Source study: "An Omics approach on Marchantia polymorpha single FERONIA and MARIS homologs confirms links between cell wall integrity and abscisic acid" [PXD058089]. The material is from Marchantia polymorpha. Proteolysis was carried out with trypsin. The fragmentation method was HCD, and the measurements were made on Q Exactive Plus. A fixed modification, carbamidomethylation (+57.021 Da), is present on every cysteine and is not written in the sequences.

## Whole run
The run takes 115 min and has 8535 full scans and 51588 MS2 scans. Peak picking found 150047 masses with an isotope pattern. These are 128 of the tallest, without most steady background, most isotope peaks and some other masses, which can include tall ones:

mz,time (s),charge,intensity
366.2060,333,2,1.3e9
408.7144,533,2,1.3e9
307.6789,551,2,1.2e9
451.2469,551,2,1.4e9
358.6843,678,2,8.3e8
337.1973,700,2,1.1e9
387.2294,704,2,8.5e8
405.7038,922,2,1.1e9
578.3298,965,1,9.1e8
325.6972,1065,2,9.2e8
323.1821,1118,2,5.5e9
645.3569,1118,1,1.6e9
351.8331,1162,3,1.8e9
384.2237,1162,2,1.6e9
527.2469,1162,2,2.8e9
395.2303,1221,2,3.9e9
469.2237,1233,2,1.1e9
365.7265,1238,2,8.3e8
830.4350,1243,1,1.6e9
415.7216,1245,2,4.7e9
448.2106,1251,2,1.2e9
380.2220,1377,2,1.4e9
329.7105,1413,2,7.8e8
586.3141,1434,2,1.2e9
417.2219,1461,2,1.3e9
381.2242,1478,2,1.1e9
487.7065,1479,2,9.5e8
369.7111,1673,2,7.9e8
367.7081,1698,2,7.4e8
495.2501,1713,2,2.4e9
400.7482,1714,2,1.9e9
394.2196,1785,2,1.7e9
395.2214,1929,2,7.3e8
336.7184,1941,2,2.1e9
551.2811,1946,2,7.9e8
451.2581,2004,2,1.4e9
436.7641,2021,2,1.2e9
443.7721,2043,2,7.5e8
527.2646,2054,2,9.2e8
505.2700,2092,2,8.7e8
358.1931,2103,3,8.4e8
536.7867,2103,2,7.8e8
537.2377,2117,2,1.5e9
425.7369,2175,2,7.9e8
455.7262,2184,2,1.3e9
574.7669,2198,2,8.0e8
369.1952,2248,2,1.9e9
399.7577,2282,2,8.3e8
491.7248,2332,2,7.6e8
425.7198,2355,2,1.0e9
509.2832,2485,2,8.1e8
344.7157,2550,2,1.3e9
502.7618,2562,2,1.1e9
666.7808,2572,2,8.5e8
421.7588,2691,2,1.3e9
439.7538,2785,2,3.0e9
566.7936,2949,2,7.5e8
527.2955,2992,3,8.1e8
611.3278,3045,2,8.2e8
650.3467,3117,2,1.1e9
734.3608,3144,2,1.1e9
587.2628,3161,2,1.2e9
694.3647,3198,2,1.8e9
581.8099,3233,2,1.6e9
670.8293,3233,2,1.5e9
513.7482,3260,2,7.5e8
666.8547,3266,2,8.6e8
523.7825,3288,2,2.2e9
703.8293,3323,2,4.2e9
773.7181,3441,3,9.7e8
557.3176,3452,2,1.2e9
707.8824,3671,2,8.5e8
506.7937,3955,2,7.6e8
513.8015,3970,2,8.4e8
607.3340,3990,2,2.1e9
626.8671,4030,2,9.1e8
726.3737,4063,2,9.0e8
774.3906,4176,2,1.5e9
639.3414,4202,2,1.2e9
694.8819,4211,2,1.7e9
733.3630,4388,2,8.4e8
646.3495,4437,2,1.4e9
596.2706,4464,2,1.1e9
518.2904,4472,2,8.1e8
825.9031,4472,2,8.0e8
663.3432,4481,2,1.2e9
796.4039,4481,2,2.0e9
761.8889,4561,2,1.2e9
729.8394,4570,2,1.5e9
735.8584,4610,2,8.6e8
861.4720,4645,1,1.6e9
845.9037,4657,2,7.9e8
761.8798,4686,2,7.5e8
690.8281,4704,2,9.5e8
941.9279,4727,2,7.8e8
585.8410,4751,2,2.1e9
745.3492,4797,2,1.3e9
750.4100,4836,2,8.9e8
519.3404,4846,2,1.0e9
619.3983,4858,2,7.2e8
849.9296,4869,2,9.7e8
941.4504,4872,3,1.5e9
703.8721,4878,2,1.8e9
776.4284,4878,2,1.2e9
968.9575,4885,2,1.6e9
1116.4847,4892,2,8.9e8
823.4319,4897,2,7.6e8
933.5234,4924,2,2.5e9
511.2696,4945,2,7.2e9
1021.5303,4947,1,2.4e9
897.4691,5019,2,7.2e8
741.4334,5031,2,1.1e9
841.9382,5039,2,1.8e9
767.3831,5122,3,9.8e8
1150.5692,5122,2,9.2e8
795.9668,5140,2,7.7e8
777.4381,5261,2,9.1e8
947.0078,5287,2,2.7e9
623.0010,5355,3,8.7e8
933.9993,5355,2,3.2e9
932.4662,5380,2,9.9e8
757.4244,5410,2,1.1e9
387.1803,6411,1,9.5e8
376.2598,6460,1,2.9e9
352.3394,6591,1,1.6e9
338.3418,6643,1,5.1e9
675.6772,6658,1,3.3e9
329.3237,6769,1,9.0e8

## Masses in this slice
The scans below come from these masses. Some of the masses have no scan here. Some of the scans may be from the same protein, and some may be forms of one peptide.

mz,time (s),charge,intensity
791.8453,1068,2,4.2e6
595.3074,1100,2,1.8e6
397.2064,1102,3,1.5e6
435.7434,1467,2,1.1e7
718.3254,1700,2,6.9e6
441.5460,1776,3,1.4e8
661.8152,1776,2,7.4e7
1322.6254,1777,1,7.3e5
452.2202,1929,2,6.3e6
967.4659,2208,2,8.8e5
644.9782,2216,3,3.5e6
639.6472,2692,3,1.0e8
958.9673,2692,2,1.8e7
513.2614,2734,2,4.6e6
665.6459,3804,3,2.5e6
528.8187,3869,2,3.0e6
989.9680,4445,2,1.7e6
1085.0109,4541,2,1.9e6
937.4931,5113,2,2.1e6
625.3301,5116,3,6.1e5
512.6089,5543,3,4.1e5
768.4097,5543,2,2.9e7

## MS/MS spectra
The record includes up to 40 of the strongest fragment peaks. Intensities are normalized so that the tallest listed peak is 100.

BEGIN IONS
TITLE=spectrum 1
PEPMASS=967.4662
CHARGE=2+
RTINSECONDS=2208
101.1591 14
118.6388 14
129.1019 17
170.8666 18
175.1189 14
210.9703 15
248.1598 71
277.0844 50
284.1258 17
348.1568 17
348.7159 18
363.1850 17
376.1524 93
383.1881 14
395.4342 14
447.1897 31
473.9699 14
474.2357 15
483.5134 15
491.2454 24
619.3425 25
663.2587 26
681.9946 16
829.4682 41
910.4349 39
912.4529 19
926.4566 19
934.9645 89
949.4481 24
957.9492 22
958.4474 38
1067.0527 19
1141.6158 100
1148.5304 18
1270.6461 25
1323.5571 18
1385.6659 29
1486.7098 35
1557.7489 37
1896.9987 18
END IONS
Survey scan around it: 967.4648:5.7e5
Annotation:
248.1598,y2 +TK
363.1850,y3 +D
491.2454,y4 +Q
619.3425,y5 +K
829.4682,y7 +PI
1141.6158,y10 +PNT
1270.6461,y11 +E
1385.6659,y12 +D
1486.7098,y13 +T
1557.7489,y14 +A
277.0844,b2 +M(ox)E
376.1524,b3 +V
447.1897,b4 +A
663.2587,b6 +TD
129.1019,y1-H2O
383.1881,b4-CH4SO
348.1568,a3
934.9645,p-CH4SO 2+
957.9492,p-H2O 2+
958.4474,p-NH3 2+
Proposed peptide: M(ox)EVATDEPNTPIKQDTK at M+1 (secure)
Source protein: inorganic diphosphatase (AXG93_2210s1200, A0A176VZA4)

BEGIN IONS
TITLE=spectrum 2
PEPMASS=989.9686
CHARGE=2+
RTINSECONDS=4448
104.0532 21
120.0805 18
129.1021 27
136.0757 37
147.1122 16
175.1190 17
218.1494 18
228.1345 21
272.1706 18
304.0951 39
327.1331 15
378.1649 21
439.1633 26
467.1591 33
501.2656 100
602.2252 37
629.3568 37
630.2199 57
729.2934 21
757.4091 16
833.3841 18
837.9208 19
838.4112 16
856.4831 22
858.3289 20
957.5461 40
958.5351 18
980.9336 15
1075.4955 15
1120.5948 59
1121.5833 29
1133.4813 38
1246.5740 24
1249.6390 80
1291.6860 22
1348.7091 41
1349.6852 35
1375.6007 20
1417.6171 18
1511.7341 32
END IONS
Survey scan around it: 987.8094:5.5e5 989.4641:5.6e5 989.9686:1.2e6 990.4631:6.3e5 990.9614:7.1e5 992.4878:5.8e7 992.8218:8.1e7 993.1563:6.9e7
Annotation:
147.1122,y1 +K
218.1494,y2 +A
501.2656,y5 +PGE
629.3568,y6 +K
757.4091,y7 +Q
856.4831,y8 +V
1120.5948,y10 +YT
1249.6390,y11 +E
1348.7091,y12 +V
837.9208,y14 2+ +YY
304.0951,b3 +N(deam)GM
467.1591,b4 +Y
630.2199,b5 +Y
729.2934,b6 +V
858.3289,b7 +E
129.1021,y1-H2O
439.1633,a4
602.2252,a5
228.1345,int. VQ
327.1331,int. YY
104.0532,M immonium
136.0757,Y immonium
Proposed peptide: N(deam)GMYYVEYTVQKPGEAK at M+1 (probable)
Source protein: inorganic diphosphatase (AXG93_2210s1200, A0A176VZA4)

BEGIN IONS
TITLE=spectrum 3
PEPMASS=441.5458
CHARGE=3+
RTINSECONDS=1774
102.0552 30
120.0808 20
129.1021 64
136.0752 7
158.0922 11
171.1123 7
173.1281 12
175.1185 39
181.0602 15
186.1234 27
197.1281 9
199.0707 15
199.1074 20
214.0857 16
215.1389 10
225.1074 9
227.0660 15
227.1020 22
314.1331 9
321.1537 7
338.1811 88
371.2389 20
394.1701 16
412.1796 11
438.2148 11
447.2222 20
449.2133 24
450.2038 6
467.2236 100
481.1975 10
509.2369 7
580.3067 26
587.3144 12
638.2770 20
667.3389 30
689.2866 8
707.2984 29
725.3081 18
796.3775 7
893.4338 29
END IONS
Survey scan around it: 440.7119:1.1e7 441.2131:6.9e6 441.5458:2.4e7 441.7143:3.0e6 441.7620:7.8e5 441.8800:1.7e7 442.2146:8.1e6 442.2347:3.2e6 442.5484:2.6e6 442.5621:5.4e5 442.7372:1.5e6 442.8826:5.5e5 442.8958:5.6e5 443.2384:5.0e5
Annotation:
175.1185,y1 +R
338.1811,y2 +Y
467.2236,y3 +E
580.3067,y4 +L
667.3389,y5 +S
796.3775,y6 +E
893.4338,y7 +P
447.2222,y7 2+
158.0922,y1-NH3
321.1537,y2-NH3
449.2133,y3-H2O
225.1074,y3-H2O 2+
438.2148,y7-H2O 2+
227.0660,b2-H2O
412.1796,b4-H2O
509.2369,b5-H2O
638.2770,b6-H2O
725.3081,b7-H2O
102.0552,a1
186.1234,int. GK
199.1074,int. PE-CO
227.1020,int. PE
314.1331,int. PES
136.0752,Y immonium
Proposed peptide: EDGKPESLEYR (secure)
Source protein: inorganic diphosphatase (AXG93_2210s1200, A0A176VZA4)

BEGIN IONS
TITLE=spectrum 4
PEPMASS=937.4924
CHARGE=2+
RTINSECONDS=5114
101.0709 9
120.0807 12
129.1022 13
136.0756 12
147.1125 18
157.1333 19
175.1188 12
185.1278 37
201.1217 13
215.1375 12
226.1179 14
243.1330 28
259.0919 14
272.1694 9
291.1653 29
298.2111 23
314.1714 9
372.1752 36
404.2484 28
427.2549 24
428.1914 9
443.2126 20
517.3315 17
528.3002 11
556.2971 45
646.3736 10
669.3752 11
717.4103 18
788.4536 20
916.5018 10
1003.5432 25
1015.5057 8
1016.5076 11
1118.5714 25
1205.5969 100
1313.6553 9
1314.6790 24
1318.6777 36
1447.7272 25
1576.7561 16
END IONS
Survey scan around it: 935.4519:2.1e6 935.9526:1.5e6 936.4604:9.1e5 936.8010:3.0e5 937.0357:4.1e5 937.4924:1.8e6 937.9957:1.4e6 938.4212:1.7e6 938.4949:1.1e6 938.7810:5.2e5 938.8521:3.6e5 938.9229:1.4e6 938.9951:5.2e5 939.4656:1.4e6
Annotation:
147.1125,y1 +K
291.1653,y3 +GS
404.2484,y4 +L
517.3315,y5 +I
646.3736,y6 +E
717.4103,y7 +A
788.4536,y8 +A
916.5018,y9 +Q
1003.5432,y10 +S
1118.5714,y11 +D
1205.5969,y12 +S
1318.6777,y13 +I
1447.7272,y14 +E
1576.7561,y15 +E
185.1278,b2 +AI
298.2111,b3 +I
427.2549,b4 +E
556.2971,b5 +E
669.3752,b6 +I
129.1022,y1-H2O
157.1333,a2
528.3002,a5
201.1217,int. IS
215.1375,int. IE-CO
243.1330,int. IE
259.0919,int. EE
314.1714,int. AEI
372.1752,int. IEE
101.0709,Q immonium
Proposed peptide: AIIEEISDSQAAEILGSK (secure)
Source protein: Uncharacterized protein (Mp_3g01730, A0AAF6AWE8)

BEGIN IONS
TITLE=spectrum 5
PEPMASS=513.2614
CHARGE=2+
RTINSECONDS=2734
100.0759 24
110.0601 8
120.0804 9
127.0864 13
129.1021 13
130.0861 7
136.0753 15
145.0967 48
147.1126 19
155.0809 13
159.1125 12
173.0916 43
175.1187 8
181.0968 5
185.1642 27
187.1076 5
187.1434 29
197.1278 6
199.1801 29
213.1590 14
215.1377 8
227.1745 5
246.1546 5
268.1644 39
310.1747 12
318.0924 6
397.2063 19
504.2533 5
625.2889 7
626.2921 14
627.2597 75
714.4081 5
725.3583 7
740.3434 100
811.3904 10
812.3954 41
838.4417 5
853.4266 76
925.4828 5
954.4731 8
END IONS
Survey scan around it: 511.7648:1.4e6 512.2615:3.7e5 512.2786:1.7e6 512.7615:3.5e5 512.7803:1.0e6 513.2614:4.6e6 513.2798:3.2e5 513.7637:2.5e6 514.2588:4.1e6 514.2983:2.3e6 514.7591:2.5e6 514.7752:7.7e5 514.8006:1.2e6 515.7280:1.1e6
Annotation:
147.1126,y1 +K
310.1747,y2 +Y
397.2063,y3 +S
627.2597,y5 +DD
740.3434,y6 +I
853.4266,y7 +L
954.4731,y8 +T
173.0916,b2 +AT
129.1021,y1-H2O
130.0861,y1-NH3
155.0809,b2-H2O
268.1644,b3-H2O
145.0967,a2
504.2533,p-H2O 2+
187.1434,int. TL-CO
197.1278,int. TL-H2O
199.1801,int. LI-CO
215.1377,int. TL
227.1745,int. LI
318.0924,int. DDS
136.0753,Y immonium
Proposed peptide: ATLIDDSYK (secure)
Source protein: inorganic diphosphatase (AXG93_2210s1200, A0A176VZA4)

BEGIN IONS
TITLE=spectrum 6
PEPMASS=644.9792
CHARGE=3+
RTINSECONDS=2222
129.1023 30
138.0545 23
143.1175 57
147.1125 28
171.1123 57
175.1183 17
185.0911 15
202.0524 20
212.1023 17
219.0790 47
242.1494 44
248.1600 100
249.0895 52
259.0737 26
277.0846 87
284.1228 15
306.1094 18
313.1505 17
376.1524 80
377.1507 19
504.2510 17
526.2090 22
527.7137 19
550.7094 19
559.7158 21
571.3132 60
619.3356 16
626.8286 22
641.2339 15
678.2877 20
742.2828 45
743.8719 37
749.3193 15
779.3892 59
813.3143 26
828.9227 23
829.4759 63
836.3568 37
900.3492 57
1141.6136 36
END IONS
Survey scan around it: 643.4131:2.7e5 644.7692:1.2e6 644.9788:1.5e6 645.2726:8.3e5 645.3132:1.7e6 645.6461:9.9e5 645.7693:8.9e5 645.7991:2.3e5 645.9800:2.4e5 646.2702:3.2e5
Annotation:
147.1125,y1 +K
248.1600,y2 +T
619.3356,y5 +KQD
829.4759,y7 +PI
1141.6136,y10 +PNT
571.3132,y10 2+
743.8719,y13 2+ +TDE
779.3892,y14 2+ +A
828.9227,y15 2+ +V
277.0846,b2 +M(ox)E
376.1524,b3 +V
129.1023,y1-H2O
626.8286,y11-H2O 2+
259.0737,b2-H2O
249.0895,a2
143.1175,int. VA-CO
171.1123,int. VA
212.1023,int. PN
313.1505,int. PNT
Proposed peptide: M(ox)EVATDEPNTPIKQDTK (secure)
Source protein: inorganic diphosphatase (AXG93_2210s1200, A0A176VZA4)

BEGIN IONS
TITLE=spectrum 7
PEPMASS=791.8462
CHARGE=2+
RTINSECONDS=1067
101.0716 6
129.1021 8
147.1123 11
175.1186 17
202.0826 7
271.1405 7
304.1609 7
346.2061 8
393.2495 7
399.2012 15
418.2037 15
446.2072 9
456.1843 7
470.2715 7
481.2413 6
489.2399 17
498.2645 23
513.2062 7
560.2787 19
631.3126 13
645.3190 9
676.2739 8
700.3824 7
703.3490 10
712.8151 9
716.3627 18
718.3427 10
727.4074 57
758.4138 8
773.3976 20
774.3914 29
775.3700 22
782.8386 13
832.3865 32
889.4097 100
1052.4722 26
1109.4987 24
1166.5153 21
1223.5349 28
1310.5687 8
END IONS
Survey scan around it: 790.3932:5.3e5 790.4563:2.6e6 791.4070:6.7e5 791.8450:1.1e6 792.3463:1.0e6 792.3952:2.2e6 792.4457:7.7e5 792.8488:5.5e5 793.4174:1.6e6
Annotation:
175.1186,y1 +R
304.1609,y2 +E
418.2037,y3 +N
489.2399,y4 +A
560.2787,y5 +A
631.3126,y6 +A
718.3427,y7 +S
775.3700,y8 +G
832.3865,y9 +G
889.4097,y10 +G
1052.4722,y11 +Y
1109.4987,y12 +G
1166.5153,y13 +G
1223.5349,y14 +G
1310.5687,y15 +S
712.8151,y17 2+ +GG
456.1843,b7-H2O
513.2062,b8-H2O
782.8386,p-H2O 2+
202.0826,int. SGG
Proposed peptide: ASGGSGGGYGGGSAAANER (secure)
Source protein: FRIGIDA-like protein (Mp_1g06900, A0AAF6AMD0)

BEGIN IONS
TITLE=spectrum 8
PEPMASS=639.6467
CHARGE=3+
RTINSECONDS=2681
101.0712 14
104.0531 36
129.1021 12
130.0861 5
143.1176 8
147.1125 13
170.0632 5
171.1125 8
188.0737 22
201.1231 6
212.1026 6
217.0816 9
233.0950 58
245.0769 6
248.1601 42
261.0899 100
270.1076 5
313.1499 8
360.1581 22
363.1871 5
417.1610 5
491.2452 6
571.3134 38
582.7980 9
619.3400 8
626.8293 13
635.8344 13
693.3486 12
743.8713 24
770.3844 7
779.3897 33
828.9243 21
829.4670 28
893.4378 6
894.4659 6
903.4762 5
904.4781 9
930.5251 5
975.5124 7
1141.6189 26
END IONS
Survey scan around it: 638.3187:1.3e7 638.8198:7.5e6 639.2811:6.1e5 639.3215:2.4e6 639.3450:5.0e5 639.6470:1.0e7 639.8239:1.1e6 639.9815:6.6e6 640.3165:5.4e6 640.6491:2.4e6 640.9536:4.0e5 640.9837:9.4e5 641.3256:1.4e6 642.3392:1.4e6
Relative to scan 6, the neutral mass is about 16.00 Da lighter. Shared peaks include scan 6's y1, y2, y5, y10, y10 2+, y13 2+, y14 2+ and y15 2+. Moved by the same mass: that scan's b2 to 261.0899, b3 to 360.1581.
Annotation:
147.1125,y1 +K
248.1601,y2 +T
363.1871,y3 +D
491.2452,y4 +Q
619.3400,y5 +K
930.5251,y8 +TPI
1141.6189,y10 +PN
571.3134,y10 2+
635.8344,y11 2+ +E
693.3486,y12 2+ +D
743.8713,y13 2+ +T
779.3897,y14 2+ +A
828.9243,y15 2+ +V
893.4378,y16 2+ +E
261.0899,b2 +ME
360.1581,b3 +V
129.1021,y1-H2O
130.0861,y1-NH3
626.8293,y11-H2O 2+
770.3844,y14-H2O 2+
233.0950,a2
143.1176,int. VA-CO
171.1125,int. VA
212.1026,int. PN
217.0816,int. TD
245.0769,int. DE
313.1499,int. PNT
417.1610,int. ATDE
101.0712,Q immonium
104.0531,M immonium
Proposed peptide: MEVATDEPNTPIKQDTK (secure)
Source protein: inorganic diphosphatase (AXG93_2210s1200, A0A176VZA4)

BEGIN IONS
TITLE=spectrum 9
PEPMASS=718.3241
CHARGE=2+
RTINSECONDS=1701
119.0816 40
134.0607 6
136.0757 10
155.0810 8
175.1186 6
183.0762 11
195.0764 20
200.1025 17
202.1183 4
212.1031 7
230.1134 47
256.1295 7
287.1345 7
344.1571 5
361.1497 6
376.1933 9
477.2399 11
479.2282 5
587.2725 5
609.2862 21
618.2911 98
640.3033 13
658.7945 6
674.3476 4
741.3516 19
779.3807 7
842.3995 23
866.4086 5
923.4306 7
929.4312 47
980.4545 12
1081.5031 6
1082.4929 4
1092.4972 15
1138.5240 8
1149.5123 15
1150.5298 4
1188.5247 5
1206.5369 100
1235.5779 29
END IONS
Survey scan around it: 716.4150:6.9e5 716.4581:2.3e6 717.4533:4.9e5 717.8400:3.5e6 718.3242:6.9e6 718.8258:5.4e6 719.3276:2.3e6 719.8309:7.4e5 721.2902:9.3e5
Annotation:
175.1186,y1 +R
376.1933,y4 +GGS
477.2399,y5 +T
640.3033,y6 +Y
741.3516,y7 +T
842.3995,y8 +T
929.4312,y9 +S
1092.4972,y10 +Y
1149.5123,y11 +G
1206.5369,y12 +G
230.1134,b2 +TQ
287.1345,b3 +G
344.1571,b4 +G
1188.5247,y12-H2O
658.7945,y13-H2O 2+
212.1031,b2-H2O
202.1183,a2
136.0757,Y immonium
Proposed peptide: TQGGYSTTYTGGSR (secure)
Source protein: FRIGIDA-like protein (Mp_1g06900, A0AAF6AMD0)

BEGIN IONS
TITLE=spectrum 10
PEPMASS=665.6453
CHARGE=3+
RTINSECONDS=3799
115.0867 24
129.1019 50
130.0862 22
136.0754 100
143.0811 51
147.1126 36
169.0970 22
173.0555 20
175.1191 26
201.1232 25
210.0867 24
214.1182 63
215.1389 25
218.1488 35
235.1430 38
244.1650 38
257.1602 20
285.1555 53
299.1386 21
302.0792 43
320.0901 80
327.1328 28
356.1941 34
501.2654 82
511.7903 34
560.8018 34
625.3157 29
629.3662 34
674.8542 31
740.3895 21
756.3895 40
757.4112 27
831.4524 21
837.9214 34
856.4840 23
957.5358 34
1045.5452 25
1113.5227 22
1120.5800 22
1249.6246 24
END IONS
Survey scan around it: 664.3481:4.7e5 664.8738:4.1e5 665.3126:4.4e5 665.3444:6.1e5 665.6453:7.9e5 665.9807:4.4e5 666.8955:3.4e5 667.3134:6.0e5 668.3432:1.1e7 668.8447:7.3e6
Annotation:
147.1126,y1 +K
218.1488,y2 +A
501.2654,y5 +PGE
629.3662,y6 +K
757.4112,y7 +Q
856.4840,y8 +V
957.5358,y9 +T
1120.5800,y10 +Y
560.8018,y10 2+
1249.6246,y11 +E
625.3157,y11 2+
674.8542,y12 2+ +V
756.3895,y13 2+ +Y
837.9214,y14 2+ +Y
173.0555,b2 +N(deam)G
320.0901,b3 +M(ox)
129.1019,y1-H2O
130.0862,y1-NH3
201.1232,y2-NH3
740.3895,y7-NH3
302.0792,b3-H2O
257.1602,int. QK
299.1386,int. YY-CO
327.1328,int. YY
136.0754,Y immonium
Proposed peptide: N(deam)GM(ox)YYVEYTVQKPGEAK at M+1 (probable)
Source protein: inorganic diphosphatase (AXG93_2210s1200, A0A176VZA4)

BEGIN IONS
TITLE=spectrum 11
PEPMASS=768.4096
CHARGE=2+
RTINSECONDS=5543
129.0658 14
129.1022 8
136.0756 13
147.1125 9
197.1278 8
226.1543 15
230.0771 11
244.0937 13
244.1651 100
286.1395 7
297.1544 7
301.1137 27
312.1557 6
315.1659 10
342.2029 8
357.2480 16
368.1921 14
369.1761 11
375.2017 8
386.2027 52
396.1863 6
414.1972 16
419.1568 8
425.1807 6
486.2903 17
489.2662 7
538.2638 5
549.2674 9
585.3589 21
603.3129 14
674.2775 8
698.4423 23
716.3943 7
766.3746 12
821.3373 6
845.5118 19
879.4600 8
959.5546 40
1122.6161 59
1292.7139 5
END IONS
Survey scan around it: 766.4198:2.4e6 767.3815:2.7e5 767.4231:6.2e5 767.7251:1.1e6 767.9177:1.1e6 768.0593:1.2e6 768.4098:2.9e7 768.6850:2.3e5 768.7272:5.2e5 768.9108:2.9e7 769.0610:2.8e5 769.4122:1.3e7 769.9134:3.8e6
Annotation:
147.1125,y1 +K
244.1651,y2 +P
357.2480,y3 +I
486.2903,y4 +E
585.3589,y5 +V
698.4423,y6 +I
845.5118,y7 +F
959.5546,y8 +N
1122.6161,y9 +Y
1292.7139,y11 +GL
129.0658,b2 +AG
244.0937,b3 +D
301.1137,b4 +G
414.1972,b5 +L
129.1022,y1-H2O
226.1543,y2-H2O
396.1863,b5-H2O
674.2775,b7-NH3
821.3373,b8-NH3
386.2027,a5
230.0771,int. GDG
286.1395,int. DGL
342.2029,int. IVE
375.2017,int. NFI
425.1807,int. YNF
489.2662,int. FIVE
538.2638,int. LYNF
136.0756,Y immonium
Proposed peptide: AGDGLYNFIVEIPK (secure)
Source protein: inorganic diphosphatase (AXG93_2210s1200, A0A176VZA4)

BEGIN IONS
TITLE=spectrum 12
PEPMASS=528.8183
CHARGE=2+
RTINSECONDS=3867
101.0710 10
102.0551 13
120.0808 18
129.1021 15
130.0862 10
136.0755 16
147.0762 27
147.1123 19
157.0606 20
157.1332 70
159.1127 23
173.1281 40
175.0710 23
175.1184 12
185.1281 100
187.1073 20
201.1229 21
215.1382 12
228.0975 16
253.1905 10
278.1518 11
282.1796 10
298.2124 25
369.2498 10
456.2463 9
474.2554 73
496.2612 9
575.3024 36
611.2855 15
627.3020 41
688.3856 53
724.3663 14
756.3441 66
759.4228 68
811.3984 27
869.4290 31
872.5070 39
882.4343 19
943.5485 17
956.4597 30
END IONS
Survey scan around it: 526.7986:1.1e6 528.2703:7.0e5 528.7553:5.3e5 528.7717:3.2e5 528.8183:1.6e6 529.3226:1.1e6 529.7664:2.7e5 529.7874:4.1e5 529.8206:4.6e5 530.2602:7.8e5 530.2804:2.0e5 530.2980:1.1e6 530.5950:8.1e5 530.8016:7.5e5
Annotation:
147.1123,y1 +K
474.2554,y4 +PTE
575.3024,y5 +T
688.3856,y6 +L
759.4228,y7 +A
872.5070,y8 +L
943.5485,y9 +A
185.1281,b2 +LA
298.2124,b3 +L
369.2498,b4 +A
129.1021,y1-H2O
130.0862,y1-NH3
456.2463,y4-H2O
157.1332,a2
215.1382,int. LT
102.0551,E immonium
Proposed peptide: LALALTPTEK (secure)
Source protein: Uncharacterized protein (AXG93_2490s1220, A0A176W788)

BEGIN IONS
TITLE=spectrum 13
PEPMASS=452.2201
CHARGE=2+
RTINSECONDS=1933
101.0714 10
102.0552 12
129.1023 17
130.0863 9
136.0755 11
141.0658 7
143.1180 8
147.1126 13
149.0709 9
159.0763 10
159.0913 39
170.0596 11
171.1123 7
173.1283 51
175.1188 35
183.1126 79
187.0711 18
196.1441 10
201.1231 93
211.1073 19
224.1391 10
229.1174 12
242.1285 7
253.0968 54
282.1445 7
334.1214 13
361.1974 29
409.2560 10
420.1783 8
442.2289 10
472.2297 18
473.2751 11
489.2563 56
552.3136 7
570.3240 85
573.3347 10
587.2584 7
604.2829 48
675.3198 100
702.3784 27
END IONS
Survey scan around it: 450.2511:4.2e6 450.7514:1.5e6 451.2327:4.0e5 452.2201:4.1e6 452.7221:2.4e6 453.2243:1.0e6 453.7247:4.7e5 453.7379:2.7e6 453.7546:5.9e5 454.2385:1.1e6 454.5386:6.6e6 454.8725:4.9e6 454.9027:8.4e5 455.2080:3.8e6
Annotation:
175.1188,y1 +R
361.1974,y2 +W
489.2563,y3 +Q
604.2829,y4 +D
675.3198,y5 +A
229.1174,b2 +EV
472.2297,y3-NH3
587.2584,y4-NH3
211.1073,b2-H2O
282.1445,b3-H2O
102.0552,a1
201.1231,a2
143.1180,int. VA-CO
159.0763,int. AD-CO
171.1123,int. VA
187.0711,int. AD
101.0714,Q immonium
159.0913,W immonium
Proposed peptide: EVADQWR (secure)
Source protein: FRIGIDA-like protein (Mp_1g06900, A0AAF6AMD0)

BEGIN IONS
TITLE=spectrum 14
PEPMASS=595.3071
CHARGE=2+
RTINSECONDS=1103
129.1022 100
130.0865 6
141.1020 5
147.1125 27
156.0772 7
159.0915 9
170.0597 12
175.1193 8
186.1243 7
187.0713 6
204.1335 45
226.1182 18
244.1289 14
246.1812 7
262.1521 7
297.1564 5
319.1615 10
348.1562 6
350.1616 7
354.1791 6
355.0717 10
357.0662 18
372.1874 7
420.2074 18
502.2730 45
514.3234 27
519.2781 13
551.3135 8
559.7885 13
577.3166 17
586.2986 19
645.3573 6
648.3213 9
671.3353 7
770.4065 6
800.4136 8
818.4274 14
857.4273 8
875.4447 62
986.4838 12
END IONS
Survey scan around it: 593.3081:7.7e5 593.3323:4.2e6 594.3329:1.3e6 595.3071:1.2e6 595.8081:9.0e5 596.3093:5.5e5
Annotation:
147.1125,y1 +K
204.1335,y2 +G
319.1615,y3 +D
420.2074,y4 +T
519.2781,y5 +V
648.3213,y6 +E
818.4274,y8 +GL
875.4447,y9 +G
502.2730,y10 2+ +K
559.7885,y11 2+ +D
187.0713,b2 +AD
372.1874,b4 +KG
671.3353,b7 +GLE
770.4065,b8 +V
986.4838,b10 +TD
129.1022,y1-H2O
130.0865,y1-NH3
186.1243,y2-H2O
800.4136,y8-H2O
857.4273,y9-H2O
297.1564,b3-H2O
354.1791,b4-H2O
586.2986,p-H2O 2+
244.1289,int. DK
Proposed peptide: ADKGGLEVTDGK (secure)
Source protein: Uncharacterized protein (AXG93_2490s1220, A0A176W788)

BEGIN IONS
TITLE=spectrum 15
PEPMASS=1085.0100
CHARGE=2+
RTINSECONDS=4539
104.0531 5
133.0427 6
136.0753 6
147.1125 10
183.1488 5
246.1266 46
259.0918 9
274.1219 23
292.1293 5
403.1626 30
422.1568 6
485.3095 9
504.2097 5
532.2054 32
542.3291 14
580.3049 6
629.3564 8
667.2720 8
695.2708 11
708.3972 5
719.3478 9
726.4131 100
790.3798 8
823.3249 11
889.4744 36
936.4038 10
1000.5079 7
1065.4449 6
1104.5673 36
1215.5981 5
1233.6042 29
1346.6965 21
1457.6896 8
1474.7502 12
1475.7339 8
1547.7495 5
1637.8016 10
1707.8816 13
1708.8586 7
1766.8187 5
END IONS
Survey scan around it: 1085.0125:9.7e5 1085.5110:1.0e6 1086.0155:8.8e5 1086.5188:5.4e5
Annotation:
147.1125,y1 +K
485.3095,y4 +PLQ
542.3291,y5 +G
629.3564,y6 +S
726.4131,y7 +P
889.4744,y8 +Y
1104.5673,y10 +SQ
1233.6042,y11 +E
1346.6965,y12 +L
1474.7502,y13 +Q
1637.8016,y14 +Y
274.1219,b2 +CI
403.1626,b3 +E
532.2054,b4 +E
695.2708,b5 +Y
823.3249,b6 +Q
936.4038,b7 +L
1065.4449,b8 +E
708.3972,y7-H2O
1000.5079,y9-NH3
1215.5981,y11-H2O
133.0427,a1
246.1266,a2
504.2097,a4
667.2720,a5
259.0918,int. EE
292.1293,int. YQ
422.1568,int. EEY
580.3049,int. PSGPLQ
136.0753,Y immonium
Proposed peptide: CIEEYQLESQYPSGPLQK (secure)
Source protein: FRIGIDA-like protein (Mp_1g06900, A0AAF6AMD0)

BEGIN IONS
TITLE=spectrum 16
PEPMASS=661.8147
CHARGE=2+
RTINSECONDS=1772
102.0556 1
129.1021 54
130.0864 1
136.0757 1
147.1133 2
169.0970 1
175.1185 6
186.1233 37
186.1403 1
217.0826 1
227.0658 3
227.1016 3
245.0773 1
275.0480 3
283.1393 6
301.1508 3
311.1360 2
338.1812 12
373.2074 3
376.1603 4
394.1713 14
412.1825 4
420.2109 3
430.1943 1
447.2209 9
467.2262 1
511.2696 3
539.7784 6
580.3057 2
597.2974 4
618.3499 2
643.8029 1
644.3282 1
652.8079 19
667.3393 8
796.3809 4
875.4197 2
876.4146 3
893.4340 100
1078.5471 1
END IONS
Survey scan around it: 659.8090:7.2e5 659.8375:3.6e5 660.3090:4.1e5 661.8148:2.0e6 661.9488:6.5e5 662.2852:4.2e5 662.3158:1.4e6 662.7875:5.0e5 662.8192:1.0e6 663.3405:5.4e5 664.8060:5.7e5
The same neutral mass as scan 3, at another charge and at about the same time. Recurring here: that scan's y1, y2, y3, y4, y5, y6, y7 and y7 2+.
Annotation:
175.1185,y1 +R
338.1812,y2 +Y
467.2262,y3 +E
580.3057,y4 +L
667.3393,y5 +S
796.3809,y6 +E
893.4340,y7 +P
447.2209,y7 2+
511.2696,y8 2+ +K
1078.5471,y9 +G
539.7784,y9 2+
597.2974,y10 2+ +D
245.0773,b2 +ED
430.1943,b4 +GK
875.4197,y7-H2O
876.4146,y7-NH3
227.0658,b2-H2O
412.1825,b4-H2O
102.0556,a1
217.0826,a2
652.8079,p-H2O 2+
186.1233,int. GK
227.1016,int. PE
301.1508,int. DGK
136.0757,Y immonium
Proposed peptide: EDGKPESLEYR (secure)
Source protein: inorganic diphosphatase (AXG93_2210s1200, A0A176VZA4)

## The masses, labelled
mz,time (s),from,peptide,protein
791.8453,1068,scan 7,ASGGSGGGYGGGSAAANER,FRIGIDA-like protein (A0AAF6AMD0)
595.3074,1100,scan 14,ADKGGLEVTDGK,Uncharacterized protein (A0A176W788)
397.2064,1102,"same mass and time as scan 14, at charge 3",ADKGGLEVTDGK,Uncharacterized protein (A0A176W788)
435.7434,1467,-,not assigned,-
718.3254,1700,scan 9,TQGGYSTTYTGGSR,FRIGIDA-like protein (A0AAF6AMD0)
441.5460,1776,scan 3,EDGKPESLEYR,inorganic diphosphatase (A0A176VZA4)
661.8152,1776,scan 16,EDGKPESLEYR,inorganic diphosphatase (A0A176VZA4)
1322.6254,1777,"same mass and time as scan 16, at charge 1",EDGKPESLEYR,inorganic diphosphatase (A0A176VZA4)
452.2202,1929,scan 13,EVADQWR,FRIGIDA-like protein (A0AAF6AMD0)
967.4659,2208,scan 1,M(ox)EVATDEPNTPIKQDTK at M+1,inorganic diphosphatase (A0A176VZA4)
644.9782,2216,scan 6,M(ox)EVATDEPNTPIKQDTK,inorganic diphosphatase (A0A176VZA4)
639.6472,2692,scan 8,MEVATDEPNTPIKQDTK,inorganic diphosphatase (A0A176VZA4)
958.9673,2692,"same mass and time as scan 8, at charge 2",MEVATDEPNTPIKQDTK,inorganic diphosphatase (A0A176VZA4)
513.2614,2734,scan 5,ATLIDDSYK,inorganic diphosphatase (A0A176VZA4)
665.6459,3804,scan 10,N(deam)GM(ox)YYVEYTVQKPGEAK at M+1,inorganic diphosphatase (A0A176VZA4)
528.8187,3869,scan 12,LALALTPTEK,Uncharacterized protein (A0A176W788)
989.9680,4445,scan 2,N(deam)GMYYVEYTVQKPGEAK at M+1,inorganic diphosphatase (A0A176VZA4)
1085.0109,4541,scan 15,CIEEYQLESQYPSGPLQK,FRIGIDA-like protein (A0AAF6AMD0)
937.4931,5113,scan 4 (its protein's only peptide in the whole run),AIIEEISDSQAAEILGSK,Uncharacterized protein (A0AAF6AWE8) (rests on one peptide)
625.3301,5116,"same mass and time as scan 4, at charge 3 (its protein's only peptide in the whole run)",AIIEEISDSQAAEILGSK,Uncharacterized protein (A0AAF6AWE8) (rests on one peptide)
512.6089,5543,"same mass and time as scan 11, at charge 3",AGDGLYNFIVEIPK,inorganic diphosphatase (A0A176VZA4)
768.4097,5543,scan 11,AGDGLYNFIVEIPK,inorganic diphosphatase (A0A176VZA4)

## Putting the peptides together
- Scans 1, 2, 3, 5, 6, 8, 10, 11 and 16: 5 peptides of inorganic diphosphatase (AXG93_2210s1200, A0A176VZA4). These scans cover residues 221-246, 518-528, 549-562 and 568-584 of its 749 residues.
- Scans 7, 9, 13 and 15: 4 peptides of FRIGIDA-like protein (Mp_1g06900, A0AAF6AMD0). These scans cover residues 344-350, 491-508, 536-554 and 586-599 of its 654 residues.
- Scans 12 and 14: 2 peptides of Uncharacterized protein (AXG93_2490s1220, A0A176W788). These scans cover residues 299-308 and 338-349 of its 652 residues.